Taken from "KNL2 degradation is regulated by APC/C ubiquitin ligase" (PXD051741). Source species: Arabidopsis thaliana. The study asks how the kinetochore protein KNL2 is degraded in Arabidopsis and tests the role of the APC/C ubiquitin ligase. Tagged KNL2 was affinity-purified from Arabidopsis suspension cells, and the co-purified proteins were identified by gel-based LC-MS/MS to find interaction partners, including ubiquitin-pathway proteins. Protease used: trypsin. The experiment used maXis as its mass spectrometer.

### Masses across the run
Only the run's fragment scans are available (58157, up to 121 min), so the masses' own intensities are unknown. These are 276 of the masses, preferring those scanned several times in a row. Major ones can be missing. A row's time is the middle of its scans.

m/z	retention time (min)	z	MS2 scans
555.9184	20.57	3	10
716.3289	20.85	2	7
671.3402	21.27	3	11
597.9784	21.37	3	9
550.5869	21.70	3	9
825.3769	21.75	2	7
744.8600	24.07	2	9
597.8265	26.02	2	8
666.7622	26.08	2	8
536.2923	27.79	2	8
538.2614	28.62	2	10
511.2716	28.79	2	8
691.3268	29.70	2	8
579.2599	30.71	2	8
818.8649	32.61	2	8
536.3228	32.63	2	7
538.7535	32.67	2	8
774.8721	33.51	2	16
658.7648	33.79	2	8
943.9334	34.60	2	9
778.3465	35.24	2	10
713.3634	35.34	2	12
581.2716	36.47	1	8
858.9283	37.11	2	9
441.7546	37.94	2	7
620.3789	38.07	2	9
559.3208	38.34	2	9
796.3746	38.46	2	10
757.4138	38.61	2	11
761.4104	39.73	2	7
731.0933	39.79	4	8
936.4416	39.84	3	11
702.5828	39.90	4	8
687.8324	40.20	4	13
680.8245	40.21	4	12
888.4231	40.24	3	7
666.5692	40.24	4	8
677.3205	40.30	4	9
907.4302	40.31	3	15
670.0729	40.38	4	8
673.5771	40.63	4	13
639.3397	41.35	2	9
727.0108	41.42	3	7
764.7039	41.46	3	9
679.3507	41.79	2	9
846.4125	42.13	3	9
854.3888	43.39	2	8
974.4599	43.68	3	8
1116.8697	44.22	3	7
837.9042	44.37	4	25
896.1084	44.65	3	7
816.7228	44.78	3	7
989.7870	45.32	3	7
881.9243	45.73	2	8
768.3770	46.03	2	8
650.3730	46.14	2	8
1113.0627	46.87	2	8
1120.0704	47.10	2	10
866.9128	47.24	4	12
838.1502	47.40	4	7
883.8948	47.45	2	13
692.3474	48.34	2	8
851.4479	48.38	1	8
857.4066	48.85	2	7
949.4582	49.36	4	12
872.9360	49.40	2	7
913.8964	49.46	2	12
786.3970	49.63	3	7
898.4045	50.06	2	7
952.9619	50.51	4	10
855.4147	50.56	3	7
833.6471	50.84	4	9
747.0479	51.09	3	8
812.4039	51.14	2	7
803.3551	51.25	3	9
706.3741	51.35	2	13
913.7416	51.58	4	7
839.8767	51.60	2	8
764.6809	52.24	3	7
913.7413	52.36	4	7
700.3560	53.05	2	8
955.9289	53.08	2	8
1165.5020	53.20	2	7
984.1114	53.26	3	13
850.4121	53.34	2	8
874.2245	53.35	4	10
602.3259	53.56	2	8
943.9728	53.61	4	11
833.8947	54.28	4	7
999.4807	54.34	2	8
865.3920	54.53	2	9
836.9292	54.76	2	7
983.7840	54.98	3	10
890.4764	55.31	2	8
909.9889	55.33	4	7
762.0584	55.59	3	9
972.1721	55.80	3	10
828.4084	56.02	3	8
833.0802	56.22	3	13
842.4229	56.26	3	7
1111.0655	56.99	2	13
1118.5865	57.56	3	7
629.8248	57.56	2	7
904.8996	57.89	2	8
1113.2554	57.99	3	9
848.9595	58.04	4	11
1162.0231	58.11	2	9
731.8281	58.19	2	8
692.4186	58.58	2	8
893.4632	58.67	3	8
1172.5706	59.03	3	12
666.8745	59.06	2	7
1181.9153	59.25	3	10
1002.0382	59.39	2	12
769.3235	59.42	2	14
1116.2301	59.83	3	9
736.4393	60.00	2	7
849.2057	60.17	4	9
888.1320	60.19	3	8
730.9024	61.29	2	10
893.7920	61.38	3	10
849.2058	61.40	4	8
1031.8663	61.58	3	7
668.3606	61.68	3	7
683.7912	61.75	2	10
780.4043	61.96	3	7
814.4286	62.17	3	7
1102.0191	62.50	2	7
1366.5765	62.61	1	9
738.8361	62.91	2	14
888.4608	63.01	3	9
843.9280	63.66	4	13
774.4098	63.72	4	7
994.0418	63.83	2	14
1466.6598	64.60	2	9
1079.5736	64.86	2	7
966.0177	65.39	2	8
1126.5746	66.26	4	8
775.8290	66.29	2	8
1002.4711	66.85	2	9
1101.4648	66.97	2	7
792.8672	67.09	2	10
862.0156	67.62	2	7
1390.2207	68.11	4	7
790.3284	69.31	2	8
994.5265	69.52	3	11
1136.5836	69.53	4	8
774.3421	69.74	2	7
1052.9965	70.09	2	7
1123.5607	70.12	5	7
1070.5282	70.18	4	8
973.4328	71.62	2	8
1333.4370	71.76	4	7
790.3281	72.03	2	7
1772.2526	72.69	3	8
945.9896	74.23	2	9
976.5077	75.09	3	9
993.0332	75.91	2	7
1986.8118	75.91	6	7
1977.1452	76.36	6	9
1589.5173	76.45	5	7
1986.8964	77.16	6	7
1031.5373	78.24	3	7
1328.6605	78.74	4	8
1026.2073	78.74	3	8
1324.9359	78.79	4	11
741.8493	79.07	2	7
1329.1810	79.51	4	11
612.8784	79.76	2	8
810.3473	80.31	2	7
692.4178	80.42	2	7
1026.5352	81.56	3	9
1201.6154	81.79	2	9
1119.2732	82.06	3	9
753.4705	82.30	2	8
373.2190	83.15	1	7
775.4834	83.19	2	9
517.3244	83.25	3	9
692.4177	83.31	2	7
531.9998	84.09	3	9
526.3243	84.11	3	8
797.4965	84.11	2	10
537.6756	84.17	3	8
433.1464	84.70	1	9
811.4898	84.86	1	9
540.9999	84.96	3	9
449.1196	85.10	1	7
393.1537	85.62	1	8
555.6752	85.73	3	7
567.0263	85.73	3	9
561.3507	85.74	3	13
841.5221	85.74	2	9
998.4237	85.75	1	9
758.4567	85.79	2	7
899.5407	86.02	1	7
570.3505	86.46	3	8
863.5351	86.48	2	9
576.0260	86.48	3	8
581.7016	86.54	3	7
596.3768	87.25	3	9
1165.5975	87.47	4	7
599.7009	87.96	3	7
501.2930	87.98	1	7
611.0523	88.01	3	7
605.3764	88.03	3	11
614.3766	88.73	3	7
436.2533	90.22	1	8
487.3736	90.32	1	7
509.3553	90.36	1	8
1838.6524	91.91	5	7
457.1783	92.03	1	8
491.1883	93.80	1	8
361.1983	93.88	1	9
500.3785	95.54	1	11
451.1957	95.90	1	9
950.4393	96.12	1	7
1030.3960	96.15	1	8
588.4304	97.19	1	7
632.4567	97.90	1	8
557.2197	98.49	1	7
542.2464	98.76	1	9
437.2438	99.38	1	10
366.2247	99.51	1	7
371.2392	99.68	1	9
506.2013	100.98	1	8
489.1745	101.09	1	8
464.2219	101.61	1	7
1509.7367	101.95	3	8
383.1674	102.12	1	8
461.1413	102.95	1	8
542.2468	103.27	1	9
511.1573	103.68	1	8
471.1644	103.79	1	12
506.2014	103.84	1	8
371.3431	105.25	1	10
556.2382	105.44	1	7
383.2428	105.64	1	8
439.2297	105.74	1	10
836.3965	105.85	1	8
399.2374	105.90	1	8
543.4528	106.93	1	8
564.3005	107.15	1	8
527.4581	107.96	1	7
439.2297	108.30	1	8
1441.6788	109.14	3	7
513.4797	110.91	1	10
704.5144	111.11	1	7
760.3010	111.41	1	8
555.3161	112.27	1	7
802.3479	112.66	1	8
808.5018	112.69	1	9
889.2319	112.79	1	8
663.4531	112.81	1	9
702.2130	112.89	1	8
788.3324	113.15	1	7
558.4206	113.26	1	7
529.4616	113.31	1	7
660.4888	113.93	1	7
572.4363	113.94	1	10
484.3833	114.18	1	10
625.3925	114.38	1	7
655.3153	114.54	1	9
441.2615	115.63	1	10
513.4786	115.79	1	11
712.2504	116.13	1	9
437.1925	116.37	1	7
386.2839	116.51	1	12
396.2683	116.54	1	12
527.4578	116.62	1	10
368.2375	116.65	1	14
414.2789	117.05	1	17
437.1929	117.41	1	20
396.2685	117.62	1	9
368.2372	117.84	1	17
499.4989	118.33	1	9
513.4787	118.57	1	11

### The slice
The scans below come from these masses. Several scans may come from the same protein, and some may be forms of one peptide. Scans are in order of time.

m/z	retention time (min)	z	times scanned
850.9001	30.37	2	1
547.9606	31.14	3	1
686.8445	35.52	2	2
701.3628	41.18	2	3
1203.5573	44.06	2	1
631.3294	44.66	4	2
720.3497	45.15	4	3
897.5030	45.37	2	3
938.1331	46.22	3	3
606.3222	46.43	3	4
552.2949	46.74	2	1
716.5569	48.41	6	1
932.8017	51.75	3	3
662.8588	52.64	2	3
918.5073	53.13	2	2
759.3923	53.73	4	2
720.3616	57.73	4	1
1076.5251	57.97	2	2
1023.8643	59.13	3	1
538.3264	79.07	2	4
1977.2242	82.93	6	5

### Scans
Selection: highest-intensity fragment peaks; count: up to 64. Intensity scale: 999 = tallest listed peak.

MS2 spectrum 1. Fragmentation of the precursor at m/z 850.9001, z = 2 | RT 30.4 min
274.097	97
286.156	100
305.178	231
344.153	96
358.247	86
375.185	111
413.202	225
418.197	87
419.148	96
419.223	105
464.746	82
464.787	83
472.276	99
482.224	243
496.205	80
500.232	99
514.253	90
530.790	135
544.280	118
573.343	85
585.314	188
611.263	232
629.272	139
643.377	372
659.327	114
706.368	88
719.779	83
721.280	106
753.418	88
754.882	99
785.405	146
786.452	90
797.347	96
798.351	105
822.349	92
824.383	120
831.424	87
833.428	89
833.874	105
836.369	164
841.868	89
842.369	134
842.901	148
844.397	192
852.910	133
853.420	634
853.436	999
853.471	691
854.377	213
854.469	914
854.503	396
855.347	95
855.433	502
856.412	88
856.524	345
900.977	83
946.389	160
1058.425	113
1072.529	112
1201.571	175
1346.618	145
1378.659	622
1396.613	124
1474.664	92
Candidates, best first:
1) (+26.02)-ISEGSEGEDQPQITGK (confidence 40%)
Peaks accounted for:
  305.18 y3
  643.38 y6
  1072.53 y10
  1201.57 y11
  1474.66 y14
  413.20 b4
  500.23 b5
  629.27 b6
  1058.43 b10
  1396.61 b13
  753.42 y7-H2O
  482.22 b5-H2O
  611.26 b6-H2O
  797.35 b8-H2O

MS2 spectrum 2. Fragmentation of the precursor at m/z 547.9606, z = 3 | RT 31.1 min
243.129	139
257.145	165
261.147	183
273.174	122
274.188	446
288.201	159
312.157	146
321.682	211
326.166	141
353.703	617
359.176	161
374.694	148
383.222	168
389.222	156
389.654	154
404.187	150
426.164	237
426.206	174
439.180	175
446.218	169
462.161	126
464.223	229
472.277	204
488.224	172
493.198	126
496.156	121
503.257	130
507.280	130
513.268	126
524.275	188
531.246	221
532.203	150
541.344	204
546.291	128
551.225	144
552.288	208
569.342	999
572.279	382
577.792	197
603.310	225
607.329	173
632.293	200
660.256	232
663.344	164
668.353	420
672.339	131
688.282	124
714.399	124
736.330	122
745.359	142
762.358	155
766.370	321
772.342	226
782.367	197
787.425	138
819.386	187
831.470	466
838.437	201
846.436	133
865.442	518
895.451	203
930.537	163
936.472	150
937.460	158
Candidates, best first:
1) RLIGEHAVYDVDVR (confidence 99%)
Peaks accounted for:
  274.19 y2
  603.31 y5
  766.37 y6
  865.44 y7
  936.47 y8
  569.34 b5
  353.70 b6++
  389.22 b7++
  541.34 a5

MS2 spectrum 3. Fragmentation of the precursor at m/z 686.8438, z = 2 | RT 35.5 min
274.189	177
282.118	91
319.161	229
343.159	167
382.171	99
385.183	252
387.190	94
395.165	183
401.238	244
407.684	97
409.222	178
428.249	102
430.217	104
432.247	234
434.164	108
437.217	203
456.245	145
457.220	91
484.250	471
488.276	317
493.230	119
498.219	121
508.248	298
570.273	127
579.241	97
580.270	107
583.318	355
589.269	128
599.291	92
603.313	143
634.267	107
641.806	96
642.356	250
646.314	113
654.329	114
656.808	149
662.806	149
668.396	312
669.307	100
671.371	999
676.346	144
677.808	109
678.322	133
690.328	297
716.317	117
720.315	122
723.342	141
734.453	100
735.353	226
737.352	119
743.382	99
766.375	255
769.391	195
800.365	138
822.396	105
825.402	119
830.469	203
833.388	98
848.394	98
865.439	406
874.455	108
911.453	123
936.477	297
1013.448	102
Against scan 2, this peptide measures about 269.19 Da lighter. Recurring here: scan 2's y2, y5, y6, y7 and y8.
Candidates, best first:
1) IGEHAVYDVDVR (confidence 99%)
Peaks accounted for:
  274.19 y2
  488.28 y4
  603.31 y5
  766.38 y6
  865.44 y7
  936.48 y8
  437.22 b4
  508.25 b5
  409.22 a4
  678.32 precursor-NH3++

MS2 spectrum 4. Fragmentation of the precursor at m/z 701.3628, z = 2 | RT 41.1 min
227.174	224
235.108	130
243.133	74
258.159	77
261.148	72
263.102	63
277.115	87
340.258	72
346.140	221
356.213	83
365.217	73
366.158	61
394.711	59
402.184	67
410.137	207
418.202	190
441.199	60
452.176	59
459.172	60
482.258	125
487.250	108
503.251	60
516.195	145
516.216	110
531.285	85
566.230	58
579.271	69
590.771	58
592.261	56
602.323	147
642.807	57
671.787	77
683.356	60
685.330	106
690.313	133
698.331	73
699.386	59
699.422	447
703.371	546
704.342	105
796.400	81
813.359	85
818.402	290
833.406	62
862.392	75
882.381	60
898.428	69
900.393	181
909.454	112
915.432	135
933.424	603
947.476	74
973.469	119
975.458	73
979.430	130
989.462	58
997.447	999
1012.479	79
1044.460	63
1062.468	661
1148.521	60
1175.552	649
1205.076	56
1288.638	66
Candidates, best first:
1) LLLEDDTAIENR (confidence 99%)
Peaks accounted for:
  418.20 y3
  531.29 y4
  602.32 y5
  703.37 y6
  818.40 y7
  933.42 y8
  1062.47 y9
  1175.55 y10
  1288.64 y11
  227.17 b2
  340.26 b3
  1044.46 y9-H2O
  579.27 y10-H2O++
  243.13 LE internal

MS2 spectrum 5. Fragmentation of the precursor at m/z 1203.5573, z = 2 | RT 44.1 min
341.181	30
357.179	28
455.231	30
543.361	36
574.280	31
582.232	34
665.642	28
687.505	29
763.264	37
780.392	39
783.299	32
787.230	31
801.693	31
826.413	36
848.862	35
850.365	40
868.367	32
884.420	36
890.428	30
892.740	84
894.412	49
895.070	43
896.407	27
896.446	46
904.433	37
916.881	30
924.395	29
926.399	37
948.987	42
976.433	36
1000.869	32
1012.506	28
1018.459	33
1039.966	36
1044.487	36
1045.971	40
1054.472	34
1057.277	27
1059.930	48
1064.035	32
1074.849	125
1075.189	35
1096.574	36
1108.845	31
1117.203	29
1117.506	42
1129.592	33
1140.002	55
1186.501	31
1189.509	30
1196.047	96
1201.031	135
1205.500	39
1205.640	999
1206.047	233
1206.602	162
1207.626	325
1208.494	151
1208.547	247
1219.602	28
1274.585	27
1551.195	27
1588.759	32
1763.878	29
Candidates, best first: no confident match

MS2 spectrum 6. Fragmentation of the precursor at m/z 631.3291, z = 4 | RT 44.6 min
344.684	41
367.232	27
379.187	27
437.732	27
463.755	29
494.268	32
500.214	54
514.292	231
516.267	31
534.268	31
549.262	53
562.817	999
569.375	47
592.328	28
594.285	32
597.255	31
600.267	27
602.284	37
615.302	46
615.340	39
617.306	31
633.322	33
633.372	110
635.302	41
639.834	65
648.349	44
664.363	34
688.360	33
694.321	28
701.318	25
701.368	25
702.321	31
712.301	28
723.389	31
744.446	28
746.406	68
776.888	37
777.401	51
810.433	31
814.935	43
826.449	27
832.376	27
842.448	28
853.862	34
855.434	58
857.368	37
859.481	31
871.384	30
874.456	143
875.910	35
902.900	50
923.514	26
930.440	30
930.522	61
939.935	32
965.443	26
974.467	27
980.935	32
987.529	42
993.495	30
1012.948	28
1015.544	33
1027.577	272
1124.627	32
Candidates, best first:
1) (+42.01)-LSGYHTPVEAIEPVIPHHELGGK (confidence 35%)
Peaks accounted for:
  777.40 y7
  874.46 y8
  437.73 y8++
  987.53 y9
  494.27 y9++
  592.33 y11++
  600.27 b5
  701.32 b6
  549.26 b10++

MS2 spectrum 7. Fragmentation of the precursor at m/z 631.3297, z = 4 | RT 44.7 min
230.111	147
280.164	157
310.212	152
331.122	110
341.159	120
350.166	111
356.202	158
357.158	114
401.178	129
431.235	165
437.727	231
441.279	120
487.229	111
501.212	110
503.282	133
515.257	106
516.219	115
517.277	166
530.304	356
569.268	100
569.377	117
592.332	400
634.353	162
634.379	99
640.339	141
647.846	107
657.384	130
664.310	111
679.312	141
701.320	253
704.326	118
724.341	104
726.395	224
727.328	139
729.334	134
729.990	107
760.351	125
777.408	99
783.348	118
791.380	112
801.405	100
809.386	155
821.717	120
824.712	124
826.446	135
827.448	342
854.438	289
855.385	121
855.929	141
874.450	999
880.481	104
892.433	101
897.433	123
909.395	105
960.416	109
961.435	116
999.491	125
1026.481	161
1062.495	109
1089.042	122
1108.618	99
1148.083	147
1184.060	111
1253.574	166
Candidates, best first:
1) (+42.01)-LSGYHTPVEAIEPVIPHHELGGK (confidence 30%)
Peaks accounted for:
  503.28 y5
  640.34 y6
  777.41 y7
  874.45 y8
  437.73 y8++
  592.33 y11++
  701.32 b6
  897.43 b8
  1026.48 b9
  647.85 y12-H2O++
  310.21 PVI internal

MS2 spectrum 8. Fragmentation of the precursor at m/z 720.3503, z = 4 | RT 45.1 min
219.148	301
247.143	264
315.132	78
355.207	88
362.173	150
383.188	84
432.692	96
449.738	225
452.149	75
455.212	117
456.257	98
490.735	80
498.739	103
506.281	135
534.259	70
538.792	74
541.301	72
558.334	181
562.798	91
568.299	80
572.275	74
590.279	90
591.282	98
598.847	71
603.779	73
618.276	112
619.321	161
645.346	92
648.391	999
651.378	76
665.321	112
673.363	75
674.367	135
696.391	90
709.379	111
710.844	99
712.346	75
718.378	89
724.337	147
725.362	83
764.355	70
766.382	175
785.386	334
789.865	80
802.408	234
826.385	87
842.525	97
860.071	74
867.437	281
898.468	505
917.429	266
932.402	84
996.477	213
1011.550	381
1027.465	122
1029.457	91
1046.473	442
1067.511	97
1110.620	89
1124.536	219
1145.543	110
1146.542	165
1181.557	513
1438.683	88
Candidates, best first:
1) VFVDPGGSHC(+57.02)IATVTGVGGAETFYTHAK (confidence 90%)
Peaks accounted for:
  355.21 y3
  456.26 y4
  619.32 y5
  766.38 y6
  867.44 y7
  996.48 y8
  498.74 y8++
  1067.51 y9
  534.26 y9++
  1124.54 y10
  1181.56 y11
  591.28 y11++
  1438.68 y14
  247.14 b2
  710.84 y14-H2O++
  219.15 a2
  315.13 GGAE internal
  362.17 FVD internal

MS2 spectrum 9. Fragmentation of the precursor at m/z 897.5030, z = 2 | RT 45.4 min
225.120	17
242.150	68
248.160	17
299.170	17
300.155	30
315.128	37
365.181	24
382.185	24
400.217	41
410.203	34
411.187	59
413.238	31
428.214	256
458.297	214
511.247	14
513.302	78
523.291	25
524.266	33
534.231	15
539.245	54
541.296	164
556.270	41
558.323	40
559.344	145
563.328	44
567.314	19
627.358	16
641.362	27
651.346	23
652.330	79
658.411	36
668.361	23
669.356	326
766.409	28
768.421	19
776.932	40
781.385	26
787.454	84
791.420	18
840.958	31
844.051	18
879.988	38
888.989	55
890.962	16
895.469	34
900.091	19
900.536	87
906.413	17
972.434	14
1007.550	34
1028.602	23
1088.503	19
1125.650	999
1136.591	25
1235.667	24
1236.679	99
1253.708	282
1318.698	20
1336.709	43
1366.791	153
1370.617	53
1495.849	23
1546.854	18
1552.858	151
Candidates, best first:
1) LQGEIQPQLEVTPITK (confidence 99%)
Peaks accounted for:
  248.16 y2
  458.30 y4
  559.34 y5
  658.41 y6
  787.45 y7
  900.54 y8
  1028.60 y9
  1125.65 y10
  563.33 y10++
  1253.71 y11
  627.36 y11++
  1366.79 y12
  1552.86 y14
  776.93 y14++
  840.96 y15++
  242.15 b2
  299.17 b3
  428.21 b4
  541.30 b5
  669.36 b6
  766.41 b7
  1007.55 b9
  1136.59 b10
  1235.67 b11
  1336.71 b12
  1546.85 b14
  1236.68 y11-NH3
  768.42 y14-NH3++
  225.12 b2-NH3
  410.20 b4-H2O
  411.19 b4-NH3
  523.29 b5-H2O
  524.27 b5-NH3
  651.35 b6-H2O
  652.33 b6-NH3
  1318.70 b12-H2O
  400.22 a4
  513.30 a5
  641.36 a6
  888.99 precursor-NH3++
  300.16 GEI internal
  315.13 QGE internal
  413.24 TPIT internal
  567.31 PQLEV internal
  668.36 PQLEVT internal

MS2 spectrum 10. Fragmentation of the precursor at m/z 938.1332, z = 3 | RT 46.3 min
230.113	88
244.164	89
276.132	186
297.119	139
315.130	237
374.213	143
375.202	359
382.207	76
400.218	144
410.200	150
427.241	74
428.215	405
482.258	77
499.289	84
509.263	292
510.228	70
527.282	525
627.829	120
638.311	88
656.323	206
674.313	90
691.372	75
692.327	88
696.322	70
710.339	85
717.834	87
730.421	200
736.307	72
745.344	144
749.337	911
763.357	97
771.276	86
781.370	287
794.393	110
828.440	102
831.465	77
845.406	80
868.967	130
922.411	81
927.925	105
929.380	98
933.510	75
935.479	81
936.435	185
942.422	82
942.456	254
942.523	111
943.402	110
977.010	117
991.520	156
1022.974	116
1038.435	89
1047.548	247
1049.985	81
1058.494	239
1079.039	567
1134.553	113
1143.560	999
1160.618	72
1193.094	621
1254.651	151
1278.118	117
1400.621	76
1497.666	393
Candidates, best first:
1) EANLVEGM(+15.99)SEPSGLKPTDLPSVDSVPK (confidence 90%)
Peaks accounted for:
  244.16 y2
  828.44 y8
  1254.65 y12
  627.83 y12++
  868.97 y17++
  977.01 y19++
  1079.04 y21++
  1143.56 y22++
  1193.09 y23++
  315.13 b3
  428.22 b4
  527.28 b5
  656.32 b6
  936.44 b18++
  1134.55 b22++
  297.12 b3-H2O
  410.20 b4-H2O
  509.26 b5-H2O
  638.31 b6-H2O
  696.32 b7-NH3
  927.93 b18-NH3++
  400.22 a4
  499.29 a5

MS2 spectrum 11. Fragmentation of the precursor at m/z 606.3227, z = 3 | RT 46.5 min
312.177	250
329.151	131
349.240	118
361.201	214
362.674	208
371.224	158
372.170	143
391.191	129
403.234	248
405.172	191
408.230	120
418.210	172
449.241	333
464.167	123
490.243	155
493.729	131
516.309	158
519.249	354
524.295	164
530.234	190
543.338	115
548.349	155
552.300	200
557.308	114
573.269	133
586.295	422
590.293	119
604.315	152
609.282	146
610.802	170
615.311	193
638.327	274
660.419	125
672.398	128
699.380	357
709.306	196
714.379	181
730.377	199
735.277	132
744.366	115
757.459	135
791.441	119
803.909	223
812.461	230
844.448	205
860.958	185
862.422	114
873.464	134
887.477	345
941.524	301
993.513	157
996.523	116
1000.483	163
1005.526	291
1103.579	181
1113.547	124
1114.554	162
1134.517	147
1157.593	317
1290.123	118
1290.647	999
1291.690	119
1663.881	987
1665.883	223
Candidates, best first:
1) PIFEQVYQILHHHR (confidence 99%)
Peaks accounted for:
  312.18 y2
  449.24 y3
  586.30 y4
  699.38 y5
  812.46 y6
  1103.58 y8
  552.30 y8++
  730.38 y11++
  803.91 y12++
  615.31 b5
  714.38 b6
  405.17 FEQ internal

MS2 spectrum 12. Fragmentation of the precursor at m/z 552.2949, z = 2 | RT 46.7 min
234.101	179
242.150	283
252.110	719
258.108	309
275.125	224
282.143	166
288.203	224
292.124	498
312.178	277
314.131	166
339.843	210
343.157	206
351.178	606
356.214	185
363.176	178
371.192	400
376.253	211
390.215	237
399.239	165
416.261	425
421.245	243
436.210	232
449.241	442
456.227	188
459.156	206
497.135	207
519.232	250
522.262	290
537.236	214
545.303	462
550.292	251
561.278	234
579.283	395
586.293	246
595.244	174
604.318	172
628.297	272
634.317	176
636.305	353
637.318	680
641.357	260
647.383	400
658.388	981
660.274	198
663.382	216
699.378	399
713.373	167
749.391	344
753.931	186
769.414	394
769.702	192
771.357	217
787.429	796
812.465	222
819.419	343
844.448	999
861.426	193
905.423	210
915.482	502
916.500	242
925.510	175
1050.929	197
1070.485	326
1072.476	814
Against scan 11, this peptide measures about 713.37 Da lighter. Recurring here: that scan's y2, y3, y4, y5 and y6.
Candidates, best first:
1) YQILHHHR (confidence 85%)
Peaks accounted for:
  312.18 y2
  449.24 y3
  586.29 y4
  699.38 y5
  812.47 y6
  292.12 b2
  456.23 b7-H2O++

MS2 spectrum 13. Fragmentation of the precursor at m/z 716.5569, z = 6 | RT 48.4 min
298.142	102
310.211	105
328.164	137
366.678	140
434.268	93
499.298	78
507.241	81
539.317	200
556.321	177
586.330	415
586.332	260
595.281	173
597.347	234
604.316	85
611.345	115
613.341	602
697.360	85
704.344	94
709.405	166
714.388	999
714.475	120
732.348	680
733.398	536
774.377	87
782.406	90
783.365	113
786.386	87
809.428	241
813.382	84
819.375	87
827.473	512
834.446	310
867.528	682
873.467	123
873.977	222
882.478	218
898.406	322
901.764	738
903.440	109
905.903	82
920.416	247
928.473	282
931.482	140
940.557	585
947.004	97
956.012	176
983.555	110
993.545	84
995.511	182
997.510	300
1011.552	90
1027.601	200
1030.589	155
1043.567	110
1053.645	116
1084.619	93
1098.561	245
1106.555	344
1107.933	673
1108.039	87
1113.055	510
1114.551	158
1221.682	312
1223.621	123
Candidates, best first:
1) AQPLVVLRPHDGHPVSSATFVTSPERPDHIILITGGPLNR (confidence 60%)
Peaks accounted for:
  499.30 y4
  556.32 y5
  613.34 y6
  714.39 y7
  827.47 y8
  940.56 y9
  1053.65 y10
  1043.57 y19++
  697.36 y7-NH3
  310.21 PLV internal
  595.28 PERPD internal
Likely co-fragmented peptide: SPFTYTFPVASGR (2+), giving y6 586.33, y7 733.40, y8 834.45, y9 997.51, y10 1098.56

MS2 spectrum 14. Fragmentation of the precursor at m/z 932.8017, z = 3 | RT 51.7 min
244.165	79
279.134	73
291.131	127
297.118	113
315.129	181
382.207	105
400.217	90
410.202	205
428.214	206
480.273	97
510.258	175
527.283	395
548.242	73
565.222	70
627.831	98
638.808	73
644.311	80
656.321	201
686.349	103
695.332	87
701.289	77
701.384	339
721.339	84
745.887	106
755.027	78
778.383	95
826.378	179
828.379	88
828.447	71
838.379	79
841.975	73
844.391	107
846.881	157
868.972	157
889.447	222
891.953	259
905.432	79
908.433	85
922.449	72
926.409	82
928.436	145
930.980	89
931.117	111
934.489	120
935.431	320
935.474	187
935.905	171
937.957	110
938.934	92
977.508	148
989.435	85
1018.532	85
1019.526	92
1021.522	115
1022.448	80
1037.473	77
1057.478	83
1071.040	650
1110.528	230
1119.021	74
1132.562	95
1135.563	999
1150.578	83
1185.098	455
Against scan 10, this peptide measures about 15.99 Da lighter. The peaks in common include scan 10's b3, b4, b5, b6, y2, y8, y12++ and y17++. Shifted by that mass, divided by the ion's charge: that scan's b18++ to 928.44, y21++ to 1071.04, y22++ to 1135.56, y23++ to 1185.10.
Candidates, best first:
1) EANLVEGMSEPSGLKPTDLPSVDSVPK (confidence 90%)
Peaks accounted for:
  244.17 y2
  828.45 y8
  627.83 y12++
  868.97 y17++
  1071.04 y21++
  1135.56 y22++
  1185.10 y23++
  315.13 b3
  428.21 b4
  527.28 b5
  656.32 b6
  844.39 b8
  928.44 b18++
  297.12 b3-H2O
  410.20 b4-H2O
  510.26 b5-NH3
  695.33 b7-H2O
  826.38 b8-H2O
  400.22 a4

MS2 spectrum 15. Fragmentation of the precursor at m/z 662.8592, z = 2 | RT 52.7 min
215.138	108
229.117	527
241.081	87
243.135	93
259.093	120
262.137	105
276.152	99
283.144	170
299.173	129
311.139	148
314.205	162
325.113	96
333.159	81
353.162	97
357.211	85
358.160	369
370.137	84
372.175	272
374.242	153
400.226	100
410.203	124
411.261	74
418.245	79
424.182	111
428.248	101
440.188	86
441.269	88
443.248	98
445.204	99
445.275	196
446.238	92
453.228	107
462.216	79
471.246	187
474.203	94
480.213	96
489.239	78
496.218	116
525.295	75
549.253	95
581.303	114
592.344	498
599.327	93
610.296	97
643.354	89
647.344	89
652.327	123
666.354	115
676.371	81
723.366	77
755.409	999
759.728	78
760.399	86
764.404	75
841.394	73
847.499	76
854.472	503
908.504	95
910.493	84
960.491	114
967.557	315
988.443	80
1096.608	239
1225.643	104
Candidates, best first:
1) VEELVYFANLK (confidence 99%)
Peaks accounted for:
  374.24 y3
  445.28 y4
  592.34 y5
  755.41 y6
  854.47 y7
  967.56 y8
  1096.61 y9
  1225.64 y10
  229.12 b2
  358.16 b3
  471.25 b4
  357.21 y3-NH3
  428.25 y4-NH3
  453.23 b4-H2O
  443.25 a4
  215.14 EL-CO internal
  241.08 EE-H2O internal
  243.14 EL internal
  259.09 EE internal
  283.14 YF-CO internal
  299.17 ANL internal
  311.14 YF internal
  372.18 EEL internal
  410.20 VYF internal
  446.24 FANL internal
  496.22 YFAN internal

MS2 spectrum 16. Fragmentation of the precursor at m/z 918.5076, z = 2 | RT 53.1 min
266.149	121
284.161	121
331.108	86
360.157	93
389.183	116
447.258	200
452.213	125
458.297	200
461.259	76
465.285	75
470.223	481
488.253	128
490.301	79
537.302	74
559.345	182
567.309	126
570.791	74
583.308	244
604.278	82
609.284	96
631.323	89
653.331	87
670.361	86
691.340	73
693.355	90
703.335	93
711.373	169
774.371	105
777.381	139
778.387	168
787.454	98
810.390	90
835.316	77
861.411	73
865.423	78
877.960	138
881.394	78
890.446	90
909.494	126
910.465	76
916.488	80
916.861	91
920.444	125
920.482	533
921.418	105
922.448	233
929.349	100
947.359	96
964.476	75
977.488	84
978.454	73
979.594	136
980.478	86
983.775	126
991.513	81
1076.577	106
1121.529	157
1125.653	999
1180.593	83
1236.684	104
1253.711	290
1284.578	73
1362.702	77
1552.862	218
Candidates, best first:
1) (+42.01)-LQGEIQPQLEVTPITK (confidence 35%)
Peaks accounted for:
  458.30 y4
  559.35 y5
  787.45 y7
  1125.65 y10
  1253.71 y11
  1552.86 y14
  284.16 b2
  470.22 b4
  583.31 b5
  711.37 b6
  1236.68 y11-NH3
  266.15 b2-H2O
  452.21 b4-H2O
  693.36 b6-H2O
  909.49 precursor-H2O++

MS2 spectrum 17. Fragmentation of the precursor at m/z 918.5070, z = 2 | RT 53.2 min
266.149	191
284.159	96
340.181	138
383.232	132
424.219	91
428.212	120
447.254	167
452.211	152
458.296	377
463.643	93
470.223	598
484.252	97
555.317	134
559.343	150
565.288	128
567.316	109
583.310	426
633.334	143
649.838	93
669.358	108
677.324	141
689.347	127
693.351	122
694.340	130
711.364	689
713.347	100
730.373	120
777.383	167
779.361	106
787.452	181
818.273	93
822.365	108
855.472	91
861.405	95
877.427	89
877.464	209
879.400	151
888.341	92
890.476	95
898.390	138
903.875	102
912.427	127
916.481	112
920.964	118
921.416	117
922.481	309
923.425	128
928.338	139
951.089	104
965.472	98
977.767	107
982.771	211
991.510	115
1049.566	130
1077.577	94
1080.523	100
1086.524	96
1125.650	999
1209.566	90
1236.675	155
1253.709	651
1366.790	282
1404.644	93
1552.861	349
Candidates, best first:
1) (+42.01)-LQGEIQPQLEVTPITK (confidence 35%)
Peaks accounted for:
  458.30 y4
  559.34 y5
  787.45 y7
  1125.65 y10
  1253.71 y11
  1366.79 y12
  1552.86 y14
  284.16 b2
  470.22 b4
  583.31 b5
  711.36 b6
  1049.57 b9
  1236.68 y11-NH3
  266.15 b2-H2O
  452.21 b4-H2O
  693.35 b6-H2O
  694.34 b6-NH3
  428.21 QGEI internal
  567.32 PQLEV internal

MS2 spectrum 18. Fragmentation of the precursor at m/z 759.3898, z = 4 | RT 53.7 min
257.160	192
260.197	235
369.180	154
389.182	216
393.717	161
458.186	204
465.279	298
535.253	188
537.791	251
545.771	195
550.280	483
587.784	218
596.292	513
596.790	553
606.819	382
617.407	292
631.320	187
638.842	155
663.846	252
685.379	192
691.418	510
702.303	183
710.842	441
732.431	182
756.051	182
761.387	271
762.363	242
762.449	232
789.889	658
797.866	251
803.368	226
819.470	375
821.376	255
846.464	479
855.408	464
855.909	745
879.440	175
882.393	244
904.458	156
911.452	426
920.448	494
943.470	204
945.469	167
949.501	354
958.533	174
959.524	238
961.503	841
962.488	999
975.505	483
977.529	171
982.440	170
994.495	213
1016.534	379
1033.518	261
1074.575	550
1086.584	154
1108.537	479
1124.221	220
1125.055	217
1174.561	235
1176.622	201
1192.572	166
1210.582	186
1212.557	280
Candidates, best first:
1) HPTHLVTPSEILMGVSSAEASITTEDRR (confidence 90%)
Peaks accounted for:
  761.39 y14++
  789.89 y15++
  855.41 y16++
  1125.06 y21++
  685.38 b6
  393.72 b7++
  550.28 b10++
  606.82 b11++
  855.91 y16++ iso1

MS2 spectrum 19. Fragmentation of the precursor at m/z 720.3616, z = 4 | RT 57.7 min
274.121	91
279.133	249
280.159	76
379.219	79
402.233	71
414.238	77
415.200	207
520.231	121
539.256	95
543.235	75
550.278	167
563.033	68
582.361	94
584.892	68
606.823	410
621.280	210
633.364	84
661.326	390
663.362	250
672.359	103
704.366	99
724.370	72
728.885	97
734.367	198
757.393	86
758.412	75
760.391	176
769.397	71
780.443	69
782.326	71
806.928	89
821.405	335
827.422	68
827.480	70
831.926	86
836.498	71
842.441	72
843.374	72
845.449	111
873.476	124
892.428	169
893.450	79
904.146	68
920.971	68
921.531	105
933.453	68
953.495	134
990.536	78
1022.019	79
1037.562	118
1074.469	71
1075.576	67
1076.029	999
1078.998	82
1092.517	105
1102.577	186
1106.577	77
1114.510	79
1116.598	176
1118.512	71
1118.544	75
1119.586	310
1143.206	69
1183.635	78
Candidates, best first:
1) HPTHLVTPSEILMGVSSAEASITTEDR (confidence 90%)
Peaks accounted for:
  520.23 y4
  621.28 y5
  734.37 y6
  821.41 y7
  892.43 y8
  1092.52 y10
  550.28 b10++
  606.82 b11++
  663.36 b12++
  728.89 b13++
  757.39 b14++
  806.93 b15++

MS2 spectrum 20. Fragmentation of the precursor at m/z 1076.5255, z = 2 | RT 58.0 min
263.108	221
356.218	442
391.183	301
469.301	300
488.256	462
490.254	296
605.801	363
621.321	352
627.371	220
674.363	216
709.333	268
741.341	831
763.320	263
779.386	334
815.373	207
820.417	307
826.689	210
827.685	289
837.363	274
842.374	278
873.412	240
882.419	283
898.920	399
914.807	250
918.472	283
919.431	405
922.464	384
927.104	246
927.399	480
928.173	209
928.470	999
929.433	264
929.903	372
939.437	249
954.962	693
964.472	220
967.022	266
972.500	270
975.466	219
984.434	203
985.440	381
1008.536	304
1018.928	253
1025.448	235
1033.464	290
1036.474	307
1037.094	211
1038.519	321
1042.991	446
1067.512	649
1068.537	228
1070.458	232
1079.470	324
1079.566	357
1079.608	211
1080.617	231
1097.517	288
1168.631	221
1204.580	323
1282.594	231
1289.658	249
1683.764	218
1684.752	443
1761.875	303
Candidates, best first:
1) EIILGTQDGQLFEM(+15.99)AVDEK (confidence 99%)
Peaks accounted for:
  391.18 y3
  490.25 y4
  837.36 y7
  984.43 y8
  1097.52 y9
  1282.59 y11
  1683.76 y15
  842.37 y15++
  898.92 y16++
  356.22 b3
  469.30 b4
  627.37 b6
  1168.63 b11
  1761.88 b16
  1038.52 b10-NH3
  1067.51 precursor-H2O++

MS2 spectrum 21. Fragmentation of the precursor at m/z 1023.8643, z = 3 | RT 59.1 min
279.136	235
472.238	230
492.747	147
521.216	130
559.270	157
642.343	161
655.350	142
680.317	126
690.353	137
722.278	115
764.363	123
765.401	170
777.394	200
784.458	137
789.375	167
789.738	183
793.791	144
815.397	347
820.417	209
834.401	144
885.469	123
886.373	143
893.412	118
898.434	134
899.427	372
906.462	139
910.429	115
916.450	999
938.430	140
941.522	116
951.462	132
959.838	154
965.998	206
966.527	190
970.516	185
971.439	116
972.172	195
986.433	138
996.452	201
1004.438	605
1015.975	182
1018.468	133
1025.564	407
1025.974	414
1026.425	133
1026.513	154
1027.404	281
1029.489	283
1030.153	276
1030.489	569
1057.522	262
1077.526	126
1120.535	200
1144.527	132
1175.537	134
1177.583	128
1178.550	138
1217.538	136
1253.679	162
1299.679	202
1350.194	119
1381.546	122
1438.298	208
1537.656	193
Candidates, best first:
1) AAEVTGLAVEQAIGKPVSDLVEDDSVETVK (confidence 60%)
Peaks accounted for:
  777.39 y7
  1120.54 y10
  1299.68 y25++
  1350.19 y26++
  472.24 b5
  642.34 b7
  1253.68 b13
  1004.44 y9-NH3
  966.53 b20-H2O++

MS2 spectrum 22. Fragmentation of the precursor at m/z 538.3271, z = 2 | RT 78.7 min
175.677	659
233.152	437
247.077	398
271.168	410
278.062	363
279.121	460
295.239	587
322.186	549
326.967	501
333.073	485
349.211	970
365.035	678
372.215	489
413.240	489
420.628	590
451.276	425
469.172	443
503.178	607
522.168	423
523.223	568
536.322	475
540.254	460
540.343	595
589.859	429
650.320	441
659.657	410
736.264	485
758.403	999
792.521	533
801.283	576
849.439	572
Candidates, best first:
1) RLRNLTFR (confidence 90%)
Peaks accounted for:
  322.19 y2
  536.32 y4
  540.34 b4
  451.28 b7++

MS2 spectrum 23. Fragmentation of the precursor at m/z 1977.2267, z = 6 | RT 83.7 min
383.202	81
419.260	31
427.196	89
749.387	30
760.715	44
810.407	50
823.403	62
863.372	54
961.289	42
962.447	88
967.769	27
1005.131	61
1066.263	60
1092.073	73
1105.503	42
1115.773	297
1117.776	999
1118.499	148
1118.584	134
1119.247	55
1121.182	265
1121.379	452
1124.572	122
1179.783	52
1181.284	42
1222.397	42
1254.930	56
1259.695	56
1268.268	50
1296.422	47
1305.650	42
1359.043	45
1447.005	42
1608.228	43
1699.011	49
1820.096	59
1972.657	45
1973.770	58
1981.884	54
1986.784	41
Candidates, best first: unassigned

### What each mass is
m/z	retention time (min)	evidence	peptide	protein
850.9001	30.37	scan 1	(+26.02)-ISEGSEGEDQPQITGK (only a guess)	VCS, if the peptide is right
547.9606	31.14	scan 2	RLIGEHAVYDVDVR	VCS
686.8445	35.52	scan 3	IGEHAVYDVDVR	VCS
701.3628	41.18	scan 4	LLLEDDTAIENR	VPS18
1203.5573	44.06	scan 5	not assigned	-
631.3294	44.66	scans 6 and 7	(+42.01)-LSGYHTPVEAIEPVIPHHELGGK (only a guess)	VCS, if the peptide is right
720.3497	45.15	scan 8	VFVDPGGSHC(+57.02)IATVTGVGGAETFYTHAK	VPS18
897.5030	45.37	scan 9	LQGEIQPQLEVTPITK	VCS (or a close relative)
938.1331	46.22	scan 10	EANLVEGM(+15.99)SEPSGLKPTDLPSVDSVPK	VCS
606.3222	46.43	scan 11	PIFEQVYQILHHHR	VCS (or a close relative)
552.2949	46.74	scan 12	YQILHHHR	VCS (or a close relative)
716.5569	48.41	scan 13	AQPLVVLRPHDGHPVSSATFVTSPERPDHIILITGGPLNR (uncertain)	VCS, if the peptide is right
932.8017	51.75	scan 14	EANLVEGMSEPSGLKPTDLPSVDSVPK	VCS
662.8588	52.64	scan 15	VEELVYFANLK	VPS18
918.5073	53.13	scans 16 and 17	(+42.01)-LQGEIQPQLEVTPITK (only a guess)	VCS (or a close relative), if the peptide is right
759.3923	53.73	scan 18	HPTHLVTPSEILMGVSSAEASITTEDRR	VCS
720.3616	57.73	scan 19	HPTHLVTPSEILMGVSSAEASITTEDR	VCS
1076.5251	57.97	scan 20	EIILGTQDGQLFEM(+15.99)AVDEK	VPS18
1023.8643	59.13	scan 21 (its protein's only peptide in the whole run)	AAEVTGLAVEQAIGKPVSDLVEDDSVETVK (uncertain)	PHYC, if the peptide is right (rests on one peptide)
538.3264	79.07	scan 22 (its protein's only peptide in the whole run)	RLRNLTFR	CFM3A (rests on one peptide)
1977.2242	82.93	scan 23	not assigned	-

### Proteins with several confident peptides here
- Scans 2, 3, 9, 10, 11, 12, 14, 18 and 19: 8 peptides of Enhancer of mRNA-decapping protein 4 (VCS, Q9LTT8). These scans cover residues 162-191, 576-602, 743-770 and 1306-1319 of its 1344 residues. 3 of the peptides could also come from a close relative. Scans 1, 6, 7, 13, 16 and 17 may belong here too.
- Scans 4, 8, 15 and 20: 4 peptides of Vacuolar sorting protein 18 (VPS18, F4IDS7). These scans cover residues 71-98, 130-148, 476-487 and 524-534 of its 988 residues.